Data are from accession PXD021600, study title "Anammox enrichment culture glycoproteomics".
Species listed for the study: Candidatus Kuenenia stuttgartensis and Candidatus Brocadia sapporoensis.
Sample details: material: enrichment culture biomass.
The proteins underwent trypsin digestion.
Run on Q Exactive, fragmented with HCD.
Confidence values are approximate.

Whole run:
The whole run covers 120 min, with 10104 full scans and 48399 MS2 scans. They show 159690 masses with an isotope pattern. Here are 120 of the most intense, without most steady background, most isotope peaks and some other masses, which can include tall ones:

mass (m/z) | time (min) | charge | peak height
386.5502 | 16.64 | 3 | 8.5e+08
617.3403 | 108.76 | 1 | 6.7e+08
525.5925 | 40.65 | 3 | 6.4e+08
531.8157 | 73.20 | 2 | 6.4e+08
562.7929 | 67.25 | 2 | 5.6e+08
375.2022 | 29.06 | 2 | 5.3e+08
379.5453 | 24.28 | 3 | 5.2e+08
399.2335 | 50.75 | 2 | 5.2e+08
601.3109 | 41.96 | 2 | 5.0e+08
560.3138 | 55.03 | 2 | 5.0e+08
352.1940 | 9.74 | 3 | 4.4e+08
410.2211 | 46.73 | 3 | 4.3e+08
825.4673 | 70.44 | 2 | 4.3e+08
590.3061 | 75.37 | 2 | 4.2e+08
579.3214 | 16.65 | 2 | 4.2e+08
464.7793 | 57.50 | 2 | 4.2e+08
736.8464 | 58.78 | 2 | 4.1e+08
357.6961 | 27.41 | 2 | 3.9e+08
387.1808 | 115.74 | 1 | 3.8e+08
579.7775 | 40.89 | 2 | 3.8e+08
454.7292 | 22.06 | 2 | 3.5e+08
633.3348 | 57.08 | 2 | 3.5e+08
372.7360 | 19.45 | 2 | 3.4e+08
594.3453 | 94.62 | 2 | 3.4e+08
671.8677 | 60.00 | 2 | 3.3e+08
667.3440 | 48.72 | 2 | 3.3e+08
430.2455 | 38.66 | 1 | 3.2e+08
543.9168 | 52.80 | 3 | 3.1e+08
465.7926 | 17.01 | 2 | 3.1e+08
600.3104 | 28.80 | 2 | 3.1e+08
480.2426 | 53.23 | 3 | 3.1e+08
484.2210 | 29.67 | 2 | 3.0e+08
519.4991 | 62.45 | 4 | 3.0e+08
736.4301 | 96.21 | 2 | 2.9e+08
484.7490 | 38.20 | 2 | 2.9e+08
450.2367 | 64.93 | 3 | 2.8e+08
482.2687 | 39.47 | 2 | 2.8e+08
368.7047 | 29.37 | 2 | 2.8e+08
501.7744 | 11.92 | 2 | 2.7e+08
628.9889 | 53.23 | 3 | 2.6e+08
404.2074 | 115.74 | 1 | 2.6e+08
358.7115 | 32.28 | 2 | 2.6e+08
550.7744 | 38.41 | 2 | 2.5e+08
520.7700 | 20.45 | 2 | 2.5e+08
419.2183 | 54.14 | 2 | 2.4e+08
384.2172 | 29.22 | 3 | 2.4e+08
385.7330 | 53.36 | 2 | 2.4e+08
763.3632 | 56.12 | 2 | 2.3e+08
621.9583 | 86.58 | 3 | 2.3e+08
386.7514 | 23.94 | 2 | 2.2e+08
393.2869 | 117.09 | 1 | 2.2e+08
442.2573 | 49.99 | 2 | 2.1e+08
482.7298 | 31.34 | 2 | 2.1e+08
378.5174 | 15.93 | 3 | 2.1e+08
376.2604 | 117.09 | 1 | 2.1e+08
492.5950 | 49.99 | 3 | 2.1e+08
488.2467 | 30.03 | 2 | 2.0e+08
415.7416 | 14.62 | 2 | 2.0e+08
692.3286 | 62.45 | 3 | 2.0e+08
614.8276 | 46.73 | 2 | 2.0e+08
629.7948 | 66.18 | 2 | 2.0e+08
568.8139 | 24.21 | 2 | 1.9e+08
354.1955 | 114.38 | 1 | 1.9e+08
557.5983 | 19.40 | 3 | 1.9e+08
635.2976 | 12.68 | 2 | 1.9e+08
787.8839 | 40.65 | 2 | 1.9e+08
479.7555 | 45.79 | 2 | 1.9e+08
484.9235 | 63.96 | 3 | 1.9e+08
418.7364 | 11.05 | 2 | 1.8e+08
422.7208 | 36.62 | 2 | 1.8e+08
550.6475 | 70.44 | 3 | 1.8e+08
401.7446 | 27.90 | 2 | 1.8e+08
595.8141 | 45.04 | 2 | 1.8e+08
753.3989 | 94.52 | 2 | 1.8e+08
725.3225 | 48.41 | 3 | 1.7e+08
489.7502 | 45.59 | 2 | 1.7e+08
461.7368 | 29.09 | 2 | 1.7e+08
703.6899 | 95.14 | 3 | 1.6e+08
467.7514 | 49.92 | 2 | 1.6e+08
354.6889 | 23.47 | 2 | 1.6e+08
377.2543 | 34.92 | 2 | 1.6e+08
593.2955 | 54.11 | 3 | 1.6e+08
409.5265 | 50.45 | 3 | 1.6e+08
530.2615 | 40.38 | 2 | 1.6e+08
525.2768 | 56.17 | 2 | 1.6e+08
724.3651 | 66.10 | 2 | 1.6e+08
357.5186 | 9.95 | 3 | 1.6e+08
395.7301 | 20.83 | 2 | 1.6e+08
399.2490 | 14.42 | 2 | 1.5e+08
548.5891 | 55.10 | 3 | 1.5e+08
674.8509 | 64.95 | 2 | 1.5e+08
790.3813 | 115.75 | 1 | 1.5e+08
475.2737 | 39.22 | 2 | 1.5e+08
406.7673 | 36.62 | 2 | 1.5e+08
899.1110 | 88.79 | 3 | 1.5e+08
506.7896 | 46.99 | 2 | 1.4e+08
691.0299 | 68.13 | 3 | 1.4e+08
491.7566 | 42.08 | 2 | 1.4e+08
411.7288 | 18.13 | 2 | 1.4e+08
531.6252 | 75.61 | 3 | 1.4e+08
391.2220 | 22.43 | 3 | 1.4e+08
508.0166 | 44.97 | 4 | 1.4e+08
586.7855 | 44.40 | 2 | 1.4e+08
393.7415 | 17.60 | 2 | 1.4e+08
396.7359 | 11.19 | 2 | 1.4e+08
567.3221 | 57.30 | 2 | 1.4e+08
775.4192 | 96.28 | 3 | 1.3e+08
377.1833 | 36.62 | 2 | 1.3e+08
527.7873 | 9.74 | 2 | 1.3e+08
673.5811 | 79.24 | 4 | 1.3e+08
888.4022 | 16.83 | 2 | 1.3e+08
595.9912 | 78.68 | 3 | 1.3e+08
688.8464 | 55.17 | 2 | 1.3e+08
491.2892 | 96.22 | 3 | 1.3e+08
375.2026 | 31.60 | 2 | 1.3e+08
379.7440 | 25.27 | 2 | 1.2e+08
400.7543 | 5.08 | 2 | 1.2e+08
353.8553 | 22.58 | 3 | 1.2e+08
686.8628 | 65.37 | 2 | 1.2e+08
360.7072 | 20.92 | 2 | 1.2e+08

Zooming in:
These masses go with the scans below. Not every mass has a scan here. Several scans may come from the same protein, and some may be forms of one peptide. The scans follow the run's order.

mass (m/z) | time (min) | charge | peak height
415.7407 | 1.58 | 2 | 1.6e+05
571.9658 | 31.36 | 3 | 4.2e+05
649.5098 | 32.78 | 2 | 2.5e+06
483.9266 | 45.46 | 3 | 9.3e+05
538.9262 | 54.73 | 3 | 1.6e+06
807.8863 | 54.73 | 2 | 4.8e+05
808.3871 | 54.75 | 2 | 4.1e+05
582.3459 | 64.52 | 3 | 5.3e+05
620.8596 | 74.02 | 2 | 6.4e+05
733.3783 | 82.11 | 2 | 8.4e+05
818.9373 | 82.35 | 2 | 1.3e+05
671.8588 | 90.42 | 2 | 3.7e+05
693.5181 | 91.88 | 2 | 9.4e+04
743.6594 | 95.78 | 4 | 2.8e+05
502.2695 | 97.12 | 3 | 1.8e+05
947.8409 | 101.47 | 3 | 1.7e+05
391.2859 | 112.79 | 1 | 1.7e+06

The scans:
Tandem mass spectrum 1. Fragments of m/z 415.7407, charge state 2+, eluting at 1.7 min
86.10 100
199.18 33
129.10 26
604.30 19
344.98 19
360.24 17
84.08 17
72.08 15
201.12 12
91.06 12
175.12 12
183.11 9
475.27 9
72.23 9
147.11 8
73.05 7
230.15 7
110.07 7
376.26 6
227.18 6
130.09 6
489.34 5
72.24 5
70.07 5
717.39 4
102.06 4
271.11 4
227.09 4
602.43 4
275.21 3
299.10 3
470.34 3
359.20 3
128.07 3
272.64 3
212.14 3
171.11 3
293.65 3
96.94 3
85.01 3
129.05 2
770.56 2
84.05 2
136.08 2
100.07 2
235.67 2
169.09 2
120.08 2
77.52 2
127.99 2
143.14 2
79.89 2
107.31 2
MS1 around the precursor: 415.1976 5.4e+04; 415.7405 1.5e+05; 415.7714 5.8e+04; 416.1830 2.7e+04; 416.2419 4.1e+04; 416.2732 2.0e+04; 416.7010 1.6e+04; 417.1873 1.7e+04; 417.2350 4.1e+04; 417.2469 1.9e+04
Top candidate: no reliable match

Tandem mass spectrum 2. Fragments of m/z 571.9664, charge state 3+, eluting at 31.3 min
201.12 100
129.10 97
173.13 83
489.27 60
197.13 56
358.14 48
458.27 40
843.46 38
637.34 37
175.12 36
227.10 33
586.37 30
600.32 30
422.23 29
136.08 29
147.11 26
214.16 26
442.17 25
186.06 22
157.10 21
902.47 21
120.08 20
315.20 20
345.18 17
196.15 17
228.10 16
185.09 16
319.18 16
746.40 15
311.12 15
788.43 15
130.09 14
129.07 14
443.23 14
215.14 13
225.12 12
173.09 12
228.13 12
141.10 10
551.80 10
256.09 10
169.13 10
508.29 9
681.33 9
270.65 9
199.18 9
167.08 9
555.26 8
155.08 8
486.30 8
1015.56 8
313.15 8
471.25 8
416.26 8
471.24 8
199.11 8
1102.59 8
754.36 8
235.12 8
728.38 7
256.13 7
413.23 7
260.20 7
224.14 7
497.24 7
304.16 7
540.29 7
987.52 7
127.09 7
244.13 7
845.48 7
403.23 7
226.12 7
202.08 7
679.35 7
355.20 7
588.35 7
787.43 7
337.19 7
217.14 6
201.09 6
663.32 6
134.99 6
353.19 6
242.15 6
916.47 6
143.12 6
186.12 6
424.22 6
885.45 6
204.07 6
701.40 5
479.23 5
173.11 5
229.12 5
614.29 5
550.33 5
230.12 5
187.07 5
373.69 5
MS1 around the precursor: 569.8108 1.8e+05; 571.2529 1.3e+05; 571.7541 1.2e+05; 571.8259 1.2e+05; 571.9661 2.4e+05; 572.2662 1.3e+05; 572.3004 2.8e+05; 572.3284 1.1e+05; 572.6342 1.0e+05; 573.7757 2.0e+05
Top candidate: QIEGSPSLNSDKPVSR - 99%
Protein: PRC-barrel domain protein (KsCSTR_04220, Q1PXQ6, Kuenenia stuttgartiensis)
Peaks accounted for:
- y1, 175.12
- y4, 458.27
- y5, 586.37
- y6, 701.40
- y7, 788.43
- y8, 902.47
- y9, 1015.56
- y9 2+, 508.29
- y10, 1102.59
- y10 2+, 551.80
- y11 2+, 600.32
- b2, 242.15
- y8-NH3, 885.45
- y8-NH3 2+, 443.23
- b2-H2O, 224.14
- b2-NH3, 225.12
- b3-H2O, 353.19
- b5-H2O, 497.24
- b7-H2O, 681.33
- a2, 214.16
Looks chimeric with: GVAEEELTPAK (2+, m/z 572.30): y1 147.11, b2 157.10, b3 228.13, y3 315.20, y4 416.26, y8 916.47

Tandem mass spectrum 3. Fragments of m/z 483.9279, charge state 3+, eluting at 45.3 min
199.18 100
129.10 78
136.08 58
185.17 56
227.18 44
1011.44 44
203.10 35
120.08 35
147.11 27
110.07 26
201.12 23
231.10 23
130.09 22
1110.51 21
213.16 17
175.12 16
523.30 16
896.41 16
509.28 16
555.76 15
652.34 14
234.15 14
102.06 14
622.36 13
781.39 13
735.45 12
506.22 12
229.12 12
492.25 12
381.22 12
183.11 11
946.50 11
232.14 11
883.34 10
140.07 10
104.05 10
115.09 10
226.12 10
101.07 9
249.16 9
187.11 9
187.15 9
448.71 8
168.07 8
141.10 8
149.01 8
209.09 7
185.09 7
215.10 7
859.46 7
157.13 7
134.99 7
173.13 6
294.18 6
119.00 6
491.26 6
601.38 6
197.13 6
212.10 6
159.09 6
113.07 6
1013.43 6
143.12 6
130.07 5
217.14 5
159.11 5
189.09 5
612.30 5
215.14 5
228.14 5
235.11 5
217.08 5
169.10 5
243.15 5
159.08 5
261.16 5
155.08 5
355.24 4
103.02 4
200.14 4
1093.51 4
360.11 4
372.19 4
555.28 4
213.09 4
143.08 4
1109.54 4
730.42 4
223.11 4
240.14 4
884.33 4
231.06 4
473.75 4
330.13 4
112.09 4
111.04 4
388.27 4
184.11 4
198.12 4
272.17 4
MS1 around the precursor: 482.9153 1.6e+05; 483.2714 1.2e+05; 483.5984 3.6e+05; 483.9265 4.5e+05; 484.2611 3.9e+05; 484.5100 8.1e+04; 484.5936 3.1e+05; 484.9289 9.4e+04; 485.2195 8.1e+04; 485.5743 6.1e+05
Top candidate: ILIVDDEEGYRK - 99%
Protein: Putative response regulator (spo0F, Q1Q659, Kuenenia stuttgartiensis)
Peaks accounted for:
- y1, 147.11
- y4, 523.30
- y5, 652.34
- y6, 781.39
- y7, 896.41
- y7 2+, 448.71
- y8, 1011.44
- y8 2+, 506.22
- y9, 1110.51
- y9 2+, 555.76
- y10 2+, 612.30
- b2, 227.18
- y1-H2O, 129.10
- y1-NH3, 130.09
- a2, 199.18
- internal VDD, 330.13
- internal DDE, 360.11
- imm(E), 102.06
- imm(R-NH3), 112.09
- imm(Y), 136.08

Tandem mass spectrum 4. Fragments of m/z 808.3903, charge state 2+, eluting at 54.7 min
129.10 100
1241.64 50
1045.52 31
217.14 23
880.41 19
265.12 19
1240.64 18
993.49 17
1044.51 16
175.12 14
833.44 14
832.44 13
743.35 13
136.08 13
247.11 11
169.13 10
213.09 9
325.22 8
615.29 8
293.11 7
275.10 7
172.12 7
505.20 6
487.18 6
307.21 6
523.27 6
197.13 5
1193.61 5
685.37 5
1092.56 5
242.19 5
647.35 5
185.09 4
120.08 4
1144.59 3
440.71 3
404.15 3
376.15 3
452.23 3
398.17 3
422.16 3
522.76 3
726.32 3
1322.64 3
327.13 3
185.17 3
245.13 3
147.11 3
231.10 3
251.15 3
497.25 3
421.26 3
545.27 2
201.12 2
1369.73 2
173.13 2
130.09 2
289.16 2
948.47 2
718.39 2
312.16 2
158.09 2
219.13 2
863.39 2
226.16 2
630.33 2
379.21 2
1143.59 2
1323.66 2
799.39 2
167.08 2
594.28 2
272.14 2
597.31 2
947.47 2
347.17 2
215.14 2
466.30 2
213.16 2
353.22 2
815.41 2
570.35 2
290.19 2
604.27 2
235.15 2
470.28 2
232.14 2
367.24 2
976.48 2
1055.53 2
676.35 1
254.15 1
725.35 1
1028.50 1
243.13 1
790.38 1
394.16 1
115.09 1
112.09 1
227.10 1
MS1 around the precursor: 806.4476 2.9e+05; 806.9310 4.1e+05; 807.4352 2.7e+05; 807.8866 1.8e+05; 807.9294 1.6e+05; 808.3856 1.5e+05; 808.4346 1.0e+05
Top candidate: EYETVLHQYYNR at M+1 - 99%
Protein: PRC-barrel domain protein (KsCSTR_04220, Q1PXQ6, Kuenenia stuttgartiensis)
Peaks accounted for:
- y1, 175.12
- y2, 289.16
- y3, 452.23
- y4, 615.29
- y5, 743.35
- y6, 880.41
- y6 2+, 440.71
- y7, 993.49
- y7 2+, 497.25
- y8, 1092.56
- y9, 1193.61
- y9 2+, 597.31
- y10, 1322.64
- b2, 293.11
- b3, 422.16
- y1-NH3, 158.09
- y2-NH3, 272.14
- y5-NH3, 726.32
- y6-NH3, 863.39
- b2-H2O, 275.10
- b3-H2O, 404.15
- b4-H2O, 505.20
- b5-H2O, 604.27
- a2, 265.12
- a3, 394.16
- internal LHQ, 379.21
- imm(R-NH3), 112.09
- imm(Y), 136.08

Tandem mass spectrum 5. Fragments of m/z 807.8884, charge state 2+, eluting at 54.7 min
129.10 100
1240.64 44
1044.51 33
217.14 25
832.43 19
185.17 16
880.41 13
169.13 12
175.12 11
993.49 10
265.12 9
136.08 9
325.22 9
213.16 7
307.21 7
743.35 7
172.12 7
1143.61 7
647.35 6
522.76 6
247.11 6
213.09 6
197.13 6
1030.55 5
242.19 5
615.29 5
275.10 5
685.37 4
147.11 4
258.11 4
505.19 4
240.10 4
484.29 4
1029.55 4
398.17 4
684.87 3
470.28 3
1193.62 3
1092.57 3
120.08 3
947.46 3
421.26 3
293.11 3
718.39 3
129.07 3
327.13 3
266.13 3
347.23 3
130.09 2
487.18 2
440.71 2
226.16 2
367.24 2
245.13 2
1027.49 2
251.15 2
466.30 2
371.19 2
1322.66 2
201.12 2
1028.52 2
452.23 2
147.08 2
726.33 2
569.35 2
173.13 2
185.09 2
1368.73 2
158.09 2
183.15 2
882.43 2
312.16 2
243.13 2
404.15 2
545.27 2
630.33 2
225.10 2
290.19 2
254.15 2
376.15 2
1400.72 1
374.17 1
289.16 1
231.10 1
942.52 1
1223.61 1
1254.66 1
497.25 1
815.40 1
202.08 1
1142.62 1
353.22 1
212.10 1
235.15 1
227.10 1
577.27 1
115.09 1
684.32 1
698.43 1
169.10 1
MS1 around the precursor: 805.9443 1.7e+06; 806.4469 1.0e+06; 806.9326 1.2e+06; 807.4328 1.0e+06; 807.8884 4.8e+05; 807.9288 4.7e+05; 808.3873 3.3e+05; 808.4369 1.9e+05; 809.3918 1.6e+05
Top candidate: EYETVLHQYYNR - 99%
Protein: PRC-barrel domain protein (KsCSTR_04220, Q1PXQ6, Kuenenia stuttgartiensis)
Peaks accounted for:
- y1, 175.12
- y2, 289.16
- y3, 452.23
- y4, 615.29
- y5, 743.35
- y6, 880.41
- y6 2+, 440.71
- y7, 993.49
- y7 2+, 497.25
- y8, 1092.57
- y9, 1193.62
- y10, 1322.66
- b2, 293.11
- y1-NH3, 158.09
- b2-H2O, 275.10
- b3-H2O, 404.15
- b4-H2O, 505.19
- a2, 265.12
- imm(Y), 136.08

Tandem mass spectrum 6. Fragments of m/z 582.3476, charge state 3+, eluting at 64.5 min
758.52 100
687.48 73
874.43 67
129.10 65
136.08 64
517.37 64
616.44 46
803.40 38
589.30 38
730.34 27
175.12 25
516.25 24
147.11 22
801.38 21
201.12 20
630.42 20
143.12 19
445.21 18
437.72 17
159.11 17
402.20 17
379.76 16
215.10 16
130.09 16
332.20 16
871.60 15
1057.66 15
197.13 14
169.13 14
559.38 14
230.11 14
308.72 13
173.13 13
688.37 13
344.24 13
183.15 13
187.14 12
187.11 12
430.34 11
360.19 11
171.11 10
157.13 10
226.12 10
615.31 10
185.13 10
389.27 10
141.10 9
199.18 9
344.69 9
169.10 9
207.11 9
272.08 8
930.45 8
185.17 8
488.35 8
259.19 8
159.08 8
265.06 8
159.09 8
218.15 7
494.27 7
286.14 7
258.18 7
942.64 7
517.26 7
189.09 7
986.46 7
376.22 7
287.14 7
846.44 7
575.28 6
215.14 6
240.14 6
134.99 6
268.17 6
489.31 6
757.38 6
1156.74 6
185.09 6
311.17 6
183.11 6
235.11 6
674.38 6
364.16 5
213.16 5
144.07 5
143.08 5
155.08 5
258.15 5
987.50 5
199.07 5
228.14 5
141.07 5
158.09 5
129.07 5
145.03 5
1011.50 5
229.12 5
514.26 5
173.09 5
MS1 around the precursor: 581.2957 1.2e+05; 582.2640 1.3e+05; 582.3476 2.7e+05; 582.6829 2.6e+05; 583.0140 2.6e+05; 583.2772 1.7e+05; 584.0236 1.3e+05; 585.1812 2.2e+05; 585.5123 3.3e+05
Top candidate: unknown

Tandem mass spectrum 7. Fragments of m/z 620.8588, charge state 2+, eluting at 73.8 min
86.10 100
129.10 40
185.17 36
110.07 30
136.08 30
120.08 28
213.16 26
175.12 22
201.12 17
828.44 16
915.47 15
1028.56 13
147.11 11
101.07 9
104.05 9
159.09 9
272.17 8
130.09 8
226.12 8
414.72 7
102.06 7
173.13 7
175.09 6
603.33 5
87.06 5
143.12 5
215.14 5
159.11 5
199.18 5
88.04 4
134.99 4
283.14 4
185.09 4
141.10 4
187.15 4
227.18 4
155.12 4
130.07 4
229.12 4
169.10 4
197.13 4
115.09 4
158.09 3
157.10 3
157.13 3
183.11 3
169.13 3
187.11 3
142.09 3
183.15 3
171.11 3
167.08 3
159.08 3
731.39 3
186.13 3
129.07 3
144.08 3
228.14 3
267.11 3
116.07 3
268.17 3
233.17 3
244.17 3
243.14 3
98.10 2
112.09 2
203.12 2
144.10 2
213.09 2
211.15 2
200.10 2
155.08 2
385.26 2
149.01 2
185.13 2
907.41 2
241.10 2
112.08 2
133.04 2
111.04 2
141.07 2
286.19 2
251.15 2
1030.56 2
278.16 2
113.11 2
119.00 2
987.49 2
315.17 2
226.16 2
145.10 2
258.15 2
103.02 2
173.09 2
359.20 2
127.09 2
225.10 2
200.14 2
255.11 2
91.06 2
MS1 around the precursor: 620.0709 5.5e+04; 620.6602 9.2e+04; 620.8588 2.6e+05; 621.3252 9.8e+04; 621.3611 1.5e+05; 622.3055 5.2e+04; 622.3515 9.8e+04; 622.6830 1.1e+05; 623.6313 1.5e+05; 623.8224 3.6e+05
Top candidate: VLISPQWIER - 99%
Protein: PRC-barrel domain protein (KsCSTR_04220, Q1PXQ6, Kuenenia stuttgartiensis)
Peaks accounted for:
- y1, 175.12
- y4, 603.33
- y5, 731.39
- y6, 828.44
- y6 2+, 414.72
- y7, 915.47
- y8, 1028.56
- b2, 213.16
- y1-NH3, 158.09
- a2, 185.17
- imm(L/I), 86.10
- imm(Q), 101.07
- imm(E), 102.06
- imm(R-NH3), 112.09
- imm(W), 159.09

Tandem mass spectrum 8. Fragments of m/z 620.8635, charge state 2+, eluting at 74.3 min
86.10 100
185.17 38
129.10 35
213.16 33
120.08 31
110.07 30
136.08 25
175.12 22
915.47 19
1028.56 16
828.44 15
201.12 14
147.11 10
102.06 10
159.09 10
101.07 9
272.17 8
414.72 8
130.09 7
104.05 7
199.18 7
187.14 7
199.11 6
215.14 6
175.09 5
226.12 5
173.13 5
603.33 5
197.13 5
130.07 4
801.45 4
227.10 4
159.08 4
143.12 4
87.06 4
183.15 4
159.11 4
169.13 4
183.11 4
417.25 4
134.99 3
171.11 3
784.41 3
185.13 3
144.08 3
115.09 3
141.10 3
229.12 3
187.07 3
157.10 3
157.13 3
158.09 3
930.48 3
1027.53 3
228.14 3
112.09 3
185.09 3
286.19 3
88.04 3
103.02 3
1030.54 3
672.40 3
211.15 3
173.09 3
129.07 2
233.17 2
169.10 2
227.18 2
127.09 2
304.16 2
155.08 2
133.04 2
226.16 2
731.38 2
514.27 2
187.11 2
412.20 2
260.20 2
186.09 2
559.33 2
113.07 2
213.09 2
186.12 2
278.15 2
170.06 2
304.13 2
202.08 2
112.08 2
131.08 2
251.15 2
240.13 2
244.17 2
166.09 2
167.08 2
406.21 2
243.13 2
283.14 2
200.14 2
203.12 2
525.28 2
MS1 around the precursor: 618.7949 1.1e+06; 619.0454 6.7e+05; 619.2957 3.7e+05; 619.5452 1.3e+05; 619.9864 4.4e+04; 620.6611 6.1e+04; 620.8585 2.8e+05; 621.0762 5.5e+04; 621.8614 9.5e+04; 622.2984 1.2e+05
The same precursor as scan 7 and at about the same time. Shared peaks include scan 7's b2, y1, y4, y6, y6 2+, y7 and y8.
Top candidate: VLISPQWIER - 90%
Protein: PRC-barrel domain protein (KsCSTR_04220, Q1PXQ6, Kuenenia stuttgartiensis)
Peaks accounted for:
- y1, 175.12
- y2, 304.16
- y3, 417.25
- y4, 603.33
- y6, 828.44
- y6 2+, 414.72
- y7, 915.47
- y8, 1028.56
- b2, 213.16
- y1-NH3, 158.09
- y6-NH3 2+, 406.21
- a2, 185.17
- internal SP-CO, 157.10
- internal SP-H2O, 167.08
- internal IS-CO, 173.13
- internal IS-H2O, 183.11
- internal SP, 185.09
- internal LI-CO, 199.18
- internal IS, 201.12
- internal IE-CO, 215.14
- internal PQ, 226.12
- internal LI, 227.18
- internal IE, 243.13
- internal PQW, 412.20
- imm(L/I), 86.10
- imm(Q), 101.07
- imm(E), 102.06
- imm(R-NH3), 112.09
- imm(W), 159.09

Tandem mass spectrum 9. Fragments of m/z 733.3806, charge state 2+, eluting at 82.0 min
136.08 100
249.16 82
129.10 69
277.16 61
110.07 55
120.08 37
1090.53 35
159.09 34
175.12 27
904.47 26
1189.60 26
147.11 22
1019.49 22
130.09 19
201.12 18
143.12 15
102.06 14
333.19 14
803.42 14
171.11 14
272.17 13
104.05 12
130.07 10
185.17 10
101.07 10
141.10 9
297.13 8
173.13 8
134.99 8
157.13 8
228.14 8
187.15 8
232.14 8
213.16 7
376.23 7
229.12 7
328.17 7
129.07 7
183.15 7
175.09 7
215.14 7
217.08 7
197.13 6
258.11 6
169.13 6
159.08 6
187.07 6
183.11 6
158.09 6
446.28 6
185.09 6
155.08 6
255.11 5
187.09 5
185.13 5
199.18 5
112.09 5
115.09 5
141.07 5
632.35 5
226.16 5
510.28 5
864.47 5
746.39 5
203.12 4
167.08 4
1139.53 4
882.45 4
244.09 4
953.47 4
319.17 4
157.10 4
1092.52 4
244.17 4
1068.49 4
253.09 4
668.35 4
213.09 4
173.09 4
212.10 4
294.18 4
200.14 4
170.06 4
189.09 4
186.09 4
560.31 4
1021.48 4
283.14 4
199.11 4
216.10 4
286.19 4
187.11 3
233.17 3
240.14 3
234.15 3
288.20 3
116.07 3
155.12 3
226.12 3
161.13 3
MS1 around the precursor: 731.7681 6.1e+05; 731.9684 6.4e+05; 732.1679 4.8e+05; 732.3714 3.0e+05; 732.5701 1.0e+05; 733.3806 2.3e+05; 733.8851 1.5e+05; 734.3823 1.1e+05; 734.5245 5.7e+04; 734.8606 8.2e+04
Top candidate: YLVADTGNWLTGR - 99%
Protein: PRC-barrel domain protein (KsCSTR_04220, Q1PXQ6, Kuenenia stuttgartiensis)
Peaks accounted for:
- y1, 175.12
- y2, 232.14
- y3, 333.19
- y4, 446.28
- y6, 746.39
- y7, 803.42
- y8, 904.47
- y9, 1019.49
- y10, 1090.53
- y11, 1189.60
- b2, 277.16
- b3, 376.23
- y1-NH3, 158.09
- a2, 249.16
- internal TG-H2O, 141.07
- internal VA-CO, 143.12
- internal TG, 159.08
- internal VA, 171.11
- internal LV-CO, 185.17
- internal AD, 187.07
- internal LT-CO, 187.15
- internal DT-CO, 189.09
- internal LT-H2O, 197.13
- internal LV, 213.16
- internal LT, 215.14
- internal DT, 217.08
- imm(R-NH3), 112.09
- imm(Y), 136.08
- imm(W), 159.09

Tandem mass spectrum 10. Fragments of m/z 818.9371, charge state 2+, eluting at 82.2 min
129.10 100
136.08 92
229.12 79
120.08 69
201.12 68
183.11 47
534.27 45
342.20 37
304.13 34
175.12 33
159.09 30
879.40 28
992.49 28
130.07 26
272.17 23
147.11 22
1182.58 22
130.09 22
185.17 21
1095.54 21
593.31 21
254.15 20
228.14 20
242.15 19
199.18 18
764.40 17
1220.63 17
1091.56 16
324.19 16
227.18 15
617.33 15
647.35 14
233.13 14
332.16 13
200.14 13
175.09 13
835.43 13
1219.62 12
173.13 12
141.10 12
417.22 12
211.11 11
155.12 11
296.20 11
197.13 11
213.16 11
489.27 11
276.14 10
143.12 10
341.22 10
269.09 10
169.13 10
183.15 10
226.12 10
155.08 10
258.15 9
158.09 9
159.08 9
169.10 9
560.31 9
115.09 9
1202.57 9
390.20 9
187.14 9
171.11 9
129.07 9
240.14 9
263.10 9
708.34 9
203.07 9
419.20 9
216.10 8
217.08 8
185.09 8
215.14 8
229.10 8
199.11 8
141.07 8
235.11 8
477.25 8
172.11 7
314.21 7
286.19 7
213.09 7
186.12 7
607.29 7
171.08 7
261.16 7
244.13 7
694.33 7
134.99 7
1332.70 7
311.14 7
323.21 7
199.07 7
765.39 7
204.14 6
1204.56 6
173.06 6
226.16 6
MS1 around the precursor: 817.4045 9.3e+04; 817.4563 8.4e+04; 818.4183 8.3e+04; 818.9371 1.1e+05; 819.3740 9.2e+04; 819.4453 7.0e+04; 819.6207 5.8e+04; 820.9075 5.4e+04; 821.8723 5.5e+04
Top candidate: EVLISPYAFGAVNEK - 99%
Protein: PRC-barrel domain protein (KsCSTR_04220, Q1PXQ6, Kuenenia stuttgartiensis)
Peaks accounted for:
- y1, 147.11
- y3, 390.20
- y4, 489.27
- y5, 560.31
- y6, 617.33
- y7, 764.40
- y8, 835.43
- y10, 1095.54
- y11, 1182.58
- b2, 229.12
- b3, 342.20
- y1-H2O, 129.10
- y1-NH3, 130.09
- y2-H2O, 258.15
- b2-H2O, 211.11
- b3-H2O, 324.19
- a2, 201.12
- a3, 314.21
- internal GAV, 228.14
- internal AFG, 276.14
- internal PYA, 332.16
- internal SPYA, 419.20
- internal PYAFGA, 607.29
- imm(F), 120.08
- imm(Y), 136.08

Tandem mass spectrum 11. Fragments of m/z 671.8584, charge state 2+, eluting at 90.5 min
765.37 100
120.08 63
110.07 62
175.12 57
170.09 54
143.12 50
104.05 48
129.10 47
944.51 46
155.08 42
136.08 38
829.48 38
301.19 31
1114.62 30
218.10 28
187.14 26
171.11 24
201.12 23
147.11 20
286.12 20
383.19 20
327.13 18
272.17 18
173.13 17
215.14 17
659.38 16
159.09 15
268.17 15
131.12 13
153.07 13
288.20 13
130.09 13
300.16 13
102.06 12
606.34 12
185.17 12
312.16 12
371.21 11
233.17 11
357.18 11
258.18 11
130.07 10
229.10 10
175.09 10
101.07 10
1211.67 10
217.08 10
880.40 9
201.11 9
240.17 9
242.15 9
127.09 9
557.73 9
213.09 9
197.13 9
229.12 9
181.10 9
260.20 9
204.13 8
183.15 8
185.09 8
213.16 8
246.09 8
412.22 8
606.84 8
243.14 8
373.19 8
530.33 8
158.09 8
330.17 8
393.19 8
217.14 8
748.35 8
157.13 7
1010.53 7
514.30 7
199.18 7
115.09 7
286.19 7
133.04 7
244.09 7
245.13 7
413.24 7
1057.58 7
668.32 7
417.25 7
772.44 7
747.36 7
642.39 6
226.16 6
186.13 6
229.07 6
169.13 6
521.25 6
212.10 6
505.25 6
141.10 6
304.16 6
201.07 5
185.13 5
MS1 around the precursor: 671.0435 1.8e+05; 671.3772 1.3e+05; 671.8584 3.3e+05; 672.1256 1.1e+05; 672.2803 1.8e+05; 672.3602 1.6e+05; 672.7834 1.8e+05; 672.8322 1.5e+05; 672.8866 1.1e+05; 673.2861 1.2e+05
Top candidate: MPGIDGIELLER - 99%
Protein: Putative response regulator (spo0F, Q1Q659, Kuenenia stuttgartiensis)
Peaks accounted for:
- y1, 175.12
- y2, 304.16
- y3, 417.25
- y4, 530.33
- y5, 659.38
- y7, 829.48
- y8, 944.51
- y9, 1057.58
- y10, 1114.62
- y11, 1211.67
- y11 2+, 606.34
- b2, 229.10
- b3, 286.12
- y1-NH3, 158.09
- a2, 201.11
- internal PGI, 268.17
- internal GIE, 300.16
- internal PGID, 383.19
- internal GIEL, 413.24
- imm(E), 102.06
- imm(M), 104.05

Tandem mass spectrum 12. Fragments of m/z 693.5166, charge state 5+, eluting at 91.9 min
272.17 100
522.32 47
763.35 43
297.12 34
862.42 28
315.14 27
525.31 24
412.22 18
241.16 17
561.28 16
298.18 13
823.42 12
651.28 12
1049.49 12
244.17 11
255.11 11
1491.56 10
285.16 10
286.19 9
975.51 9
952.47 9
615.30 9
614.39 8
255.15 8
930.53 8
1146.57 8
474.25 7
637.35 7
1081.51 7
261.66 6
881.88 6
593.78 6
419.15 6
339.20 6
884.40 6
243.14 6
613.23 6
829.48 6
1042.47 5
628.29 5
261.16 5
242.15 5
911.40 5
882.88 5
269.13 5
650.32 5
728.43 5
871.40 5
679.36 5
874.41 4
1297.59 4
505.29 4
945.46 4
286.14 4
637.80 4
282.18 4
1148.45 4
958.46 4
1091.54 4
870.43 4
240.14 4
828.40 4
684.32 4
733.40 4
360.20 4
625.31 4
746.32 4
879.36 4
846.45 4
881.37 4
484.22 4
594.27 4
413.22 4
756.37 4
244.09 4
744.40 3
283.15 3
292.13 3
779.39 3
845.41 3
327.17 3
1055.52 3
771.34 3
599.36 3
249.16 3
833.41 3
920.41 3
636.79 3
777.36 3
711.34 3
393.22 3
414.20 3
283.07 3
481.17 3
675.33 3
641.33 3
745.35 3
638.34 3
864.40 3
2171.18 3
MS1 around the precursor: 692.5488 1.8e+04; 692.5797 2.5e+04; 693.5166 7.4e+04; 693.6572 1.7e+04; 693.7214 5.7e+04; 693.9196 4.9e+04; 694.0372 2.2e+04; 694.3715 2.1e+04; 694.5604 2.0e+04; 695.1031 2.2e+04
Top candidate: AYYGFPPHFGGPHMLDSYQDTEEWDPHLR at M+1 - 60%
Protein: PRC-barrel domain protein (KsCSTR_04220, Q1PXQ6, Kuenenia stuttgartiensis), if the peptide is right
Peaks accounted for:
- y4, 522.32
- y4 2+, 261.66
- y5, 637.35
- y6, 823.42
- y6 2+, 412.22
- y7, 952.47
- y8, 1081.51
- y10, 1297.59
- y4-NH3, 505.29
- b14-H2O 2+, 771.34

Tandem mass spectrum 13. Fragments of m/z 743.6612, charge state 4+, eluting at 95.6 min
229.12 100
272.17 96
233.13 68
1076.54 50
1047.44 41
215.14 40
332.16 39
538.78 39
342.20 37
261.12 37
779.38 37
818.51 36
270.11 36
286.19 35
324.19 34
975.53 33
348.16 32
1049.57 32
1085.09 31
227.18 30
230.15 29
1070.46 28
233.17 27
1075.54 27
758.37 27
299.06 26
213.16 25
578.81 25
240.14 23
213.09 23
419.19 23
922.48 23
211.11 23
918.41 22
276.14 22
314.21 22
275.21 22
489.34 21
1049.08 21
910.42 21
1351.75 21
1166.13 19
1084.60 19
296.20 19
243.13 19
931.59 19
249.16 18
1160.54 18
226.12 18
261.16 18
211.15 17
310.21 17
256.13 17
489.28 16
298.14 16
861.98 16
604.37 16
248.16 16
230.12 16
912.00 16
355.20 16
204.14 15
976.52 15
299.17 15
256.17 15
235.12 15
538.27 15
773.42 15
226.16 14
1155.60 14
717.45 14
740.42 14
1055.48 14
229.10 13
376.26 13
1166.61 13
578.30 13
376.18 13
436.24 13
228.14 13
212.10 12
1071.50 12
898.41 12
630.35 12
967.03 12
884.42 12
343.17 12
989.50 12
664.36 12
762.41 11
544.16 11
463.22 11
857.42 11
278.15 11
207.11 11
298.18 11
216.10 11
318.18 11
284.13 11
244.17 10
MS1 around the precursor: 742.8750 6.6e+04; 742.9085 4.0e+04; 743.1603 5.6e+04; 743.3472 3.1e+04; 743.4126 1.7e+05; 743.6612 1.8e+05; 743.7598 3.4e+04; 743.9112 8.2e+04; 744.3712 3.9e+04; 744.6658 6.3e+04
Top candidate: EVLISPYAFGAVNEKEQYITIDLTKK at M+2 - 99%
Protein: PRC-barrel domain protein (KsCSTR_04220, Q1PXQ6, Kuenenia stuttgartiensis)
Peaks accounted for:
- y2, 275.21
- y3, 376.26
- y4, 489.34
- y5, 604.37
- y6, 717.45
- y7, 818.51
- y8, 931.59
- y11, 1351.75
- y12 2+, 740.42
- y14 2+, 861.98
- y17 2+, 975.53
- y18 2+, 1049.08
- y19 2+, 1084.60
- y20 2+, 1166.13
- b2, 229.12
- b3, 342.20
- b19 2+, 1076.54
- y17-NH3 2+, 967.03
- b2-H2O, 211.11
- b3-H2O, 324.19
- a3, 314.21
- internal GAV, 228.14
- internal AFG, 276.14
- internal ISP, 298.18
- internal PYA, 332.16
- internal VNE, 343.17
- internal SPY, 348.16
- internal SPYA, 419.19
- y19 2+ M+1, 1085.09

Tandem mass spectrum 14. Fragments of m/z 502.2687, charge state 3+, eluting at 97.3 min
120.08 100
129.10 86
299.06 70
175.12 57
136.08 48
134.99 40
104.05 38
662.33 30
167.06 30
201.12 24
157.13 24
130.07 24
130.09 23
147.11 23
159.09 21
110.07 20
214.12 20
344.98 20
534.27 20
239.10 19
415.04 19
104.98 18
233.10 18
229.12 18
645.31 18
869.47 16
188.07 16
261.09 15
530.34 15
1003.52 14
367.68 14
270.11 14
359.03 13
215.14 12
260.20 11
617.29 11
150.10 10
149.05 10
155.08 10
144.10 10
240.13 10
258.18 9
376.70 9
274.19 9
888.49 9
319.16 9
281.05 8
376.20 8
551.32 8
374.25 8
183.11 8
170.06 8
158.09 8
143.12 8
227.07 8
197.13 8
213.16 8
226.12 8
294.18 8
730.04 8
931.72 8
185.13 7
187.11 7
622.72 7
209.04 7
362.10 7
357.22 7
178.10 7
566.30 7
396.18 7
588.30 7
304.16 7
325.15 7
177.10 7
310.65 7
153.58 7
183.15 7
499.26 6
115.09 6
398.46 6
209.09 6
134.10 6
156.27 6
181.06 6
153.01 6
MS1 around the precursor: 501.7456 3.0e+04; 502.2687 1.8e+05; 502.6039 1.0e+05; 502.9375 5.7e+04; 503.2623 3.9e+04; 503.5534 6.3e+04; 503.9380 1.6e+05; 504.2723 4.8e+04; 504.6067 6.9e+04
Top candidate: MEIKDLLQEMVR - 99%
Protein: Strongly similar to putative secretion protein PilU (pilU, Q1PX81, Kuenenia stuttgartiensis)
Peaks accounted for:
- y1, 175.12
- y2, 274.19
- y4, 534.27
- y5, 662.33
- y7, 888.49
- y8, 1003.52
- y9 2+, 566.30
- b2, 261.09
- b5, 617.29
- y1-NH3, 158.09
- y5-NH3, 645.31
- a2, 233.10
- imm(M), 104.05

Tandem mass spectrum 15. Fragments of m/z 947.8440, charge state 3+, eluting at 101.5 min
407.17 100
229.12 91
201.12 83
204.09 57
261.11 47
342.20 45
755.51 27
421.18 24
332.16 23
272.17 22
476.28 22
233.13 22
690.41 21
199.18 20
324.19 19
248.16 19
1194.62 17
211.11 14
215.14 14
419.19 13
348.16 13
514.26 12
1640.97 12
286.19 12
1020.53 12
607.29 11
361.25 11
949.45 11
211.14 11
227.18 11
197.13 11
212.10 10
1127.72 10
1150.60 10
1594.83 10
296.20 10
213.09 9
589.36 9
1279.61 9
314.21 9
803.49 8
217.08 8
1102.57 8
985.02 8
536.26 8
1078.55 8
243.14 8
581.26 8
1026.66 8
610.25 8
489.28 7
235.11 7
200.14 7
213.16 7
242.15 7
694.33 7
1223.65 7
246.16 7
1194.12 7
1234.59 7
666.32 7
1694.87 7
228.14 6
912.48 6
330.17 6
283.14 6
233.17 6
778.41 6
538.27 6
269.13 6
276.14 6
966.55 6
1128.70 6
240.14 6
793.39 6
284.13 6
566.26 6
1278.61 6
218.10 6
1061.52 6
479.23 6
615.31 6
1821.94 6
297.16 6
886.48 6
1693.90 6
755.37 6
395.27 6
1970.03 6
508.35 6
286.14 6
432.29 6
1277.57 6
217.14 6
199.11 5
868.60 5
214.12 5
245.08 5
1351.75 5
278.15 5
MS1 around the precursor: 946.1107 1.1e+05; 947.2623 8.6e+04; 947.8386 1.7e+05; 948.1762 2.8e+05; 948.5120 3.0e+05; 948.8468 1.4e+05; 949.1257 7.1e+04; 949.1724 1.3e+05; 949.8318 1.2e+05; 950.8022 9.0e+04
Against scan 10, the neutral mass is about 1204.65 Da heavier. The peaks in common include scan 10's b2 and b3. Moved by the same mass: scan 10's y1 to 1351.75 (y11 here), y3 to 1594.83 (y13 here), y4 to 1693.90 (y14 here).
Top candidate: EVLISPYAFGAVNEKEQYITIDLTK - 99%
Protein: PRC-barrel domain protein (KsCSTR_04220, Q1PXQ6, Kuenenia stuttgartiensis)
Peaks accounted for:
- y2, 248.16
- y3, 361.25
- y4, 476.28
- y5, 589.36
- y6, 690.41
- y7, 803.49
- y8, 966.55
- y10, 1223.65
- y11, 1351.75
- y13, 1594.83
- y14, 1693.90
- y16, 1821.94
- y17 2+, 985.02
- y20 2+, 1150.60
- y21 2+, 1194.12
- b2, 229.12
- b3, 342.20
- b9, 1020.53
- b2-H2O, 211.11
- b3-H2O, 324.19
- a2, 201.12
- a3, 314.21
- internal GAV, 228.14
- internal AFG, 276.14
- internal PYA, 332.16
- internal SPY, 348.16
- internal SPYA, 419.19
- internal PYAF, 479.23
- internal PYAFGA, 607.29
- y21 2+ M+1, 1194.62

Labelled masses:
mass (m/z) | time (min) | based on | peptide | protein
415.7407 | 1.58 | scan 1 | not assigned | -
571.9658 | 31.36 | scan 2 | QIEGSPSLNSDKPVSR | PRC-barrel domain protein (Q1PXQ6)
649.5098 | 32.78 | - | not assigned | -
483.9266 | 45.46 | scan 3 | ILIVDDEEGYRK | spo0F
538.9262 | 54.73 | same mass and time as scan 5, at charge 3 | EYETVLHQYYNR | PRC-barrel domain protein (Q1PXQ6)
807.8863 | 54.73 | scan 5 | EYETVLHQYYNR | PRC-barrel domain protein (Q1PXQ6)
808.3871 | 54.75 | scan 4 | EYETVLHQYYNR at M+1 | PRC-barrel domain protein (Q1PXQ6)
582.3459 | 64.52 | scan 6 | not assigned | -
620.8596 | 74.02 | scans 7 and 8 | VLISPQWIER | PRC-barrel domain protein (Q1PXQ6)
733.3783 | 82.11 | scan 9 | YLVADTGNWLTGR | PRC-barrel domain protein (Q1PXQ6)
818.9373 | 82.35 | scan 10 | EVLISPYAFGAVNEK | PRC-barrel domain protein (Q1PXQ6)
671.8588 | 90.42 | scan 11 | MPGIDGIELLER | spo0F
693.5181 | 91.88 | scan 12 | AYYGFPPHFGGPHMLDSYQDTEEWDPHLR at M+1 (uncertain) | PRC-barrel domain protein (Q1PXQ6), if the peptide is right
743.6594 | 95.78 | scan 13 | EVLISPYAFGAVNEKEQYITIDLTKK at M+2 | PRC-barrel domain protein (Q1PXQ6)
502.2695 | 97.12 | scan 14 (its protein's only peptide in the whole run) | MEIKDLLQEMVR | pilU (rests on one peptide)
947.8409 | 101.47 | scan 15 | EVLISPYAFGAVNEKEQYITIDLTK | PRC-barrel domain protein (Q1PXQ6)
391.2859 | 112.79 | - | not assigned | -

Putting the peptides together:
- Scans 2, 4, 5, 7, 8, 9, 10, 13 and 15: 7 peptides of PRC-barrel domain protein (KsCSTR_04220, Q1PXQ6, Kuenenia stuttgartiensis). These scans cover residues 37-91, 175-184 and 216-227 of its 234 residues. Scan 12 may belong here too.
- Scans 3 and 11: 2 peptides of Putative response regulator (spo0F, Q1Q659, Kuenenia stuttgartiensis). These scans cover residues 6-17 and 57-68 of its 138 residues.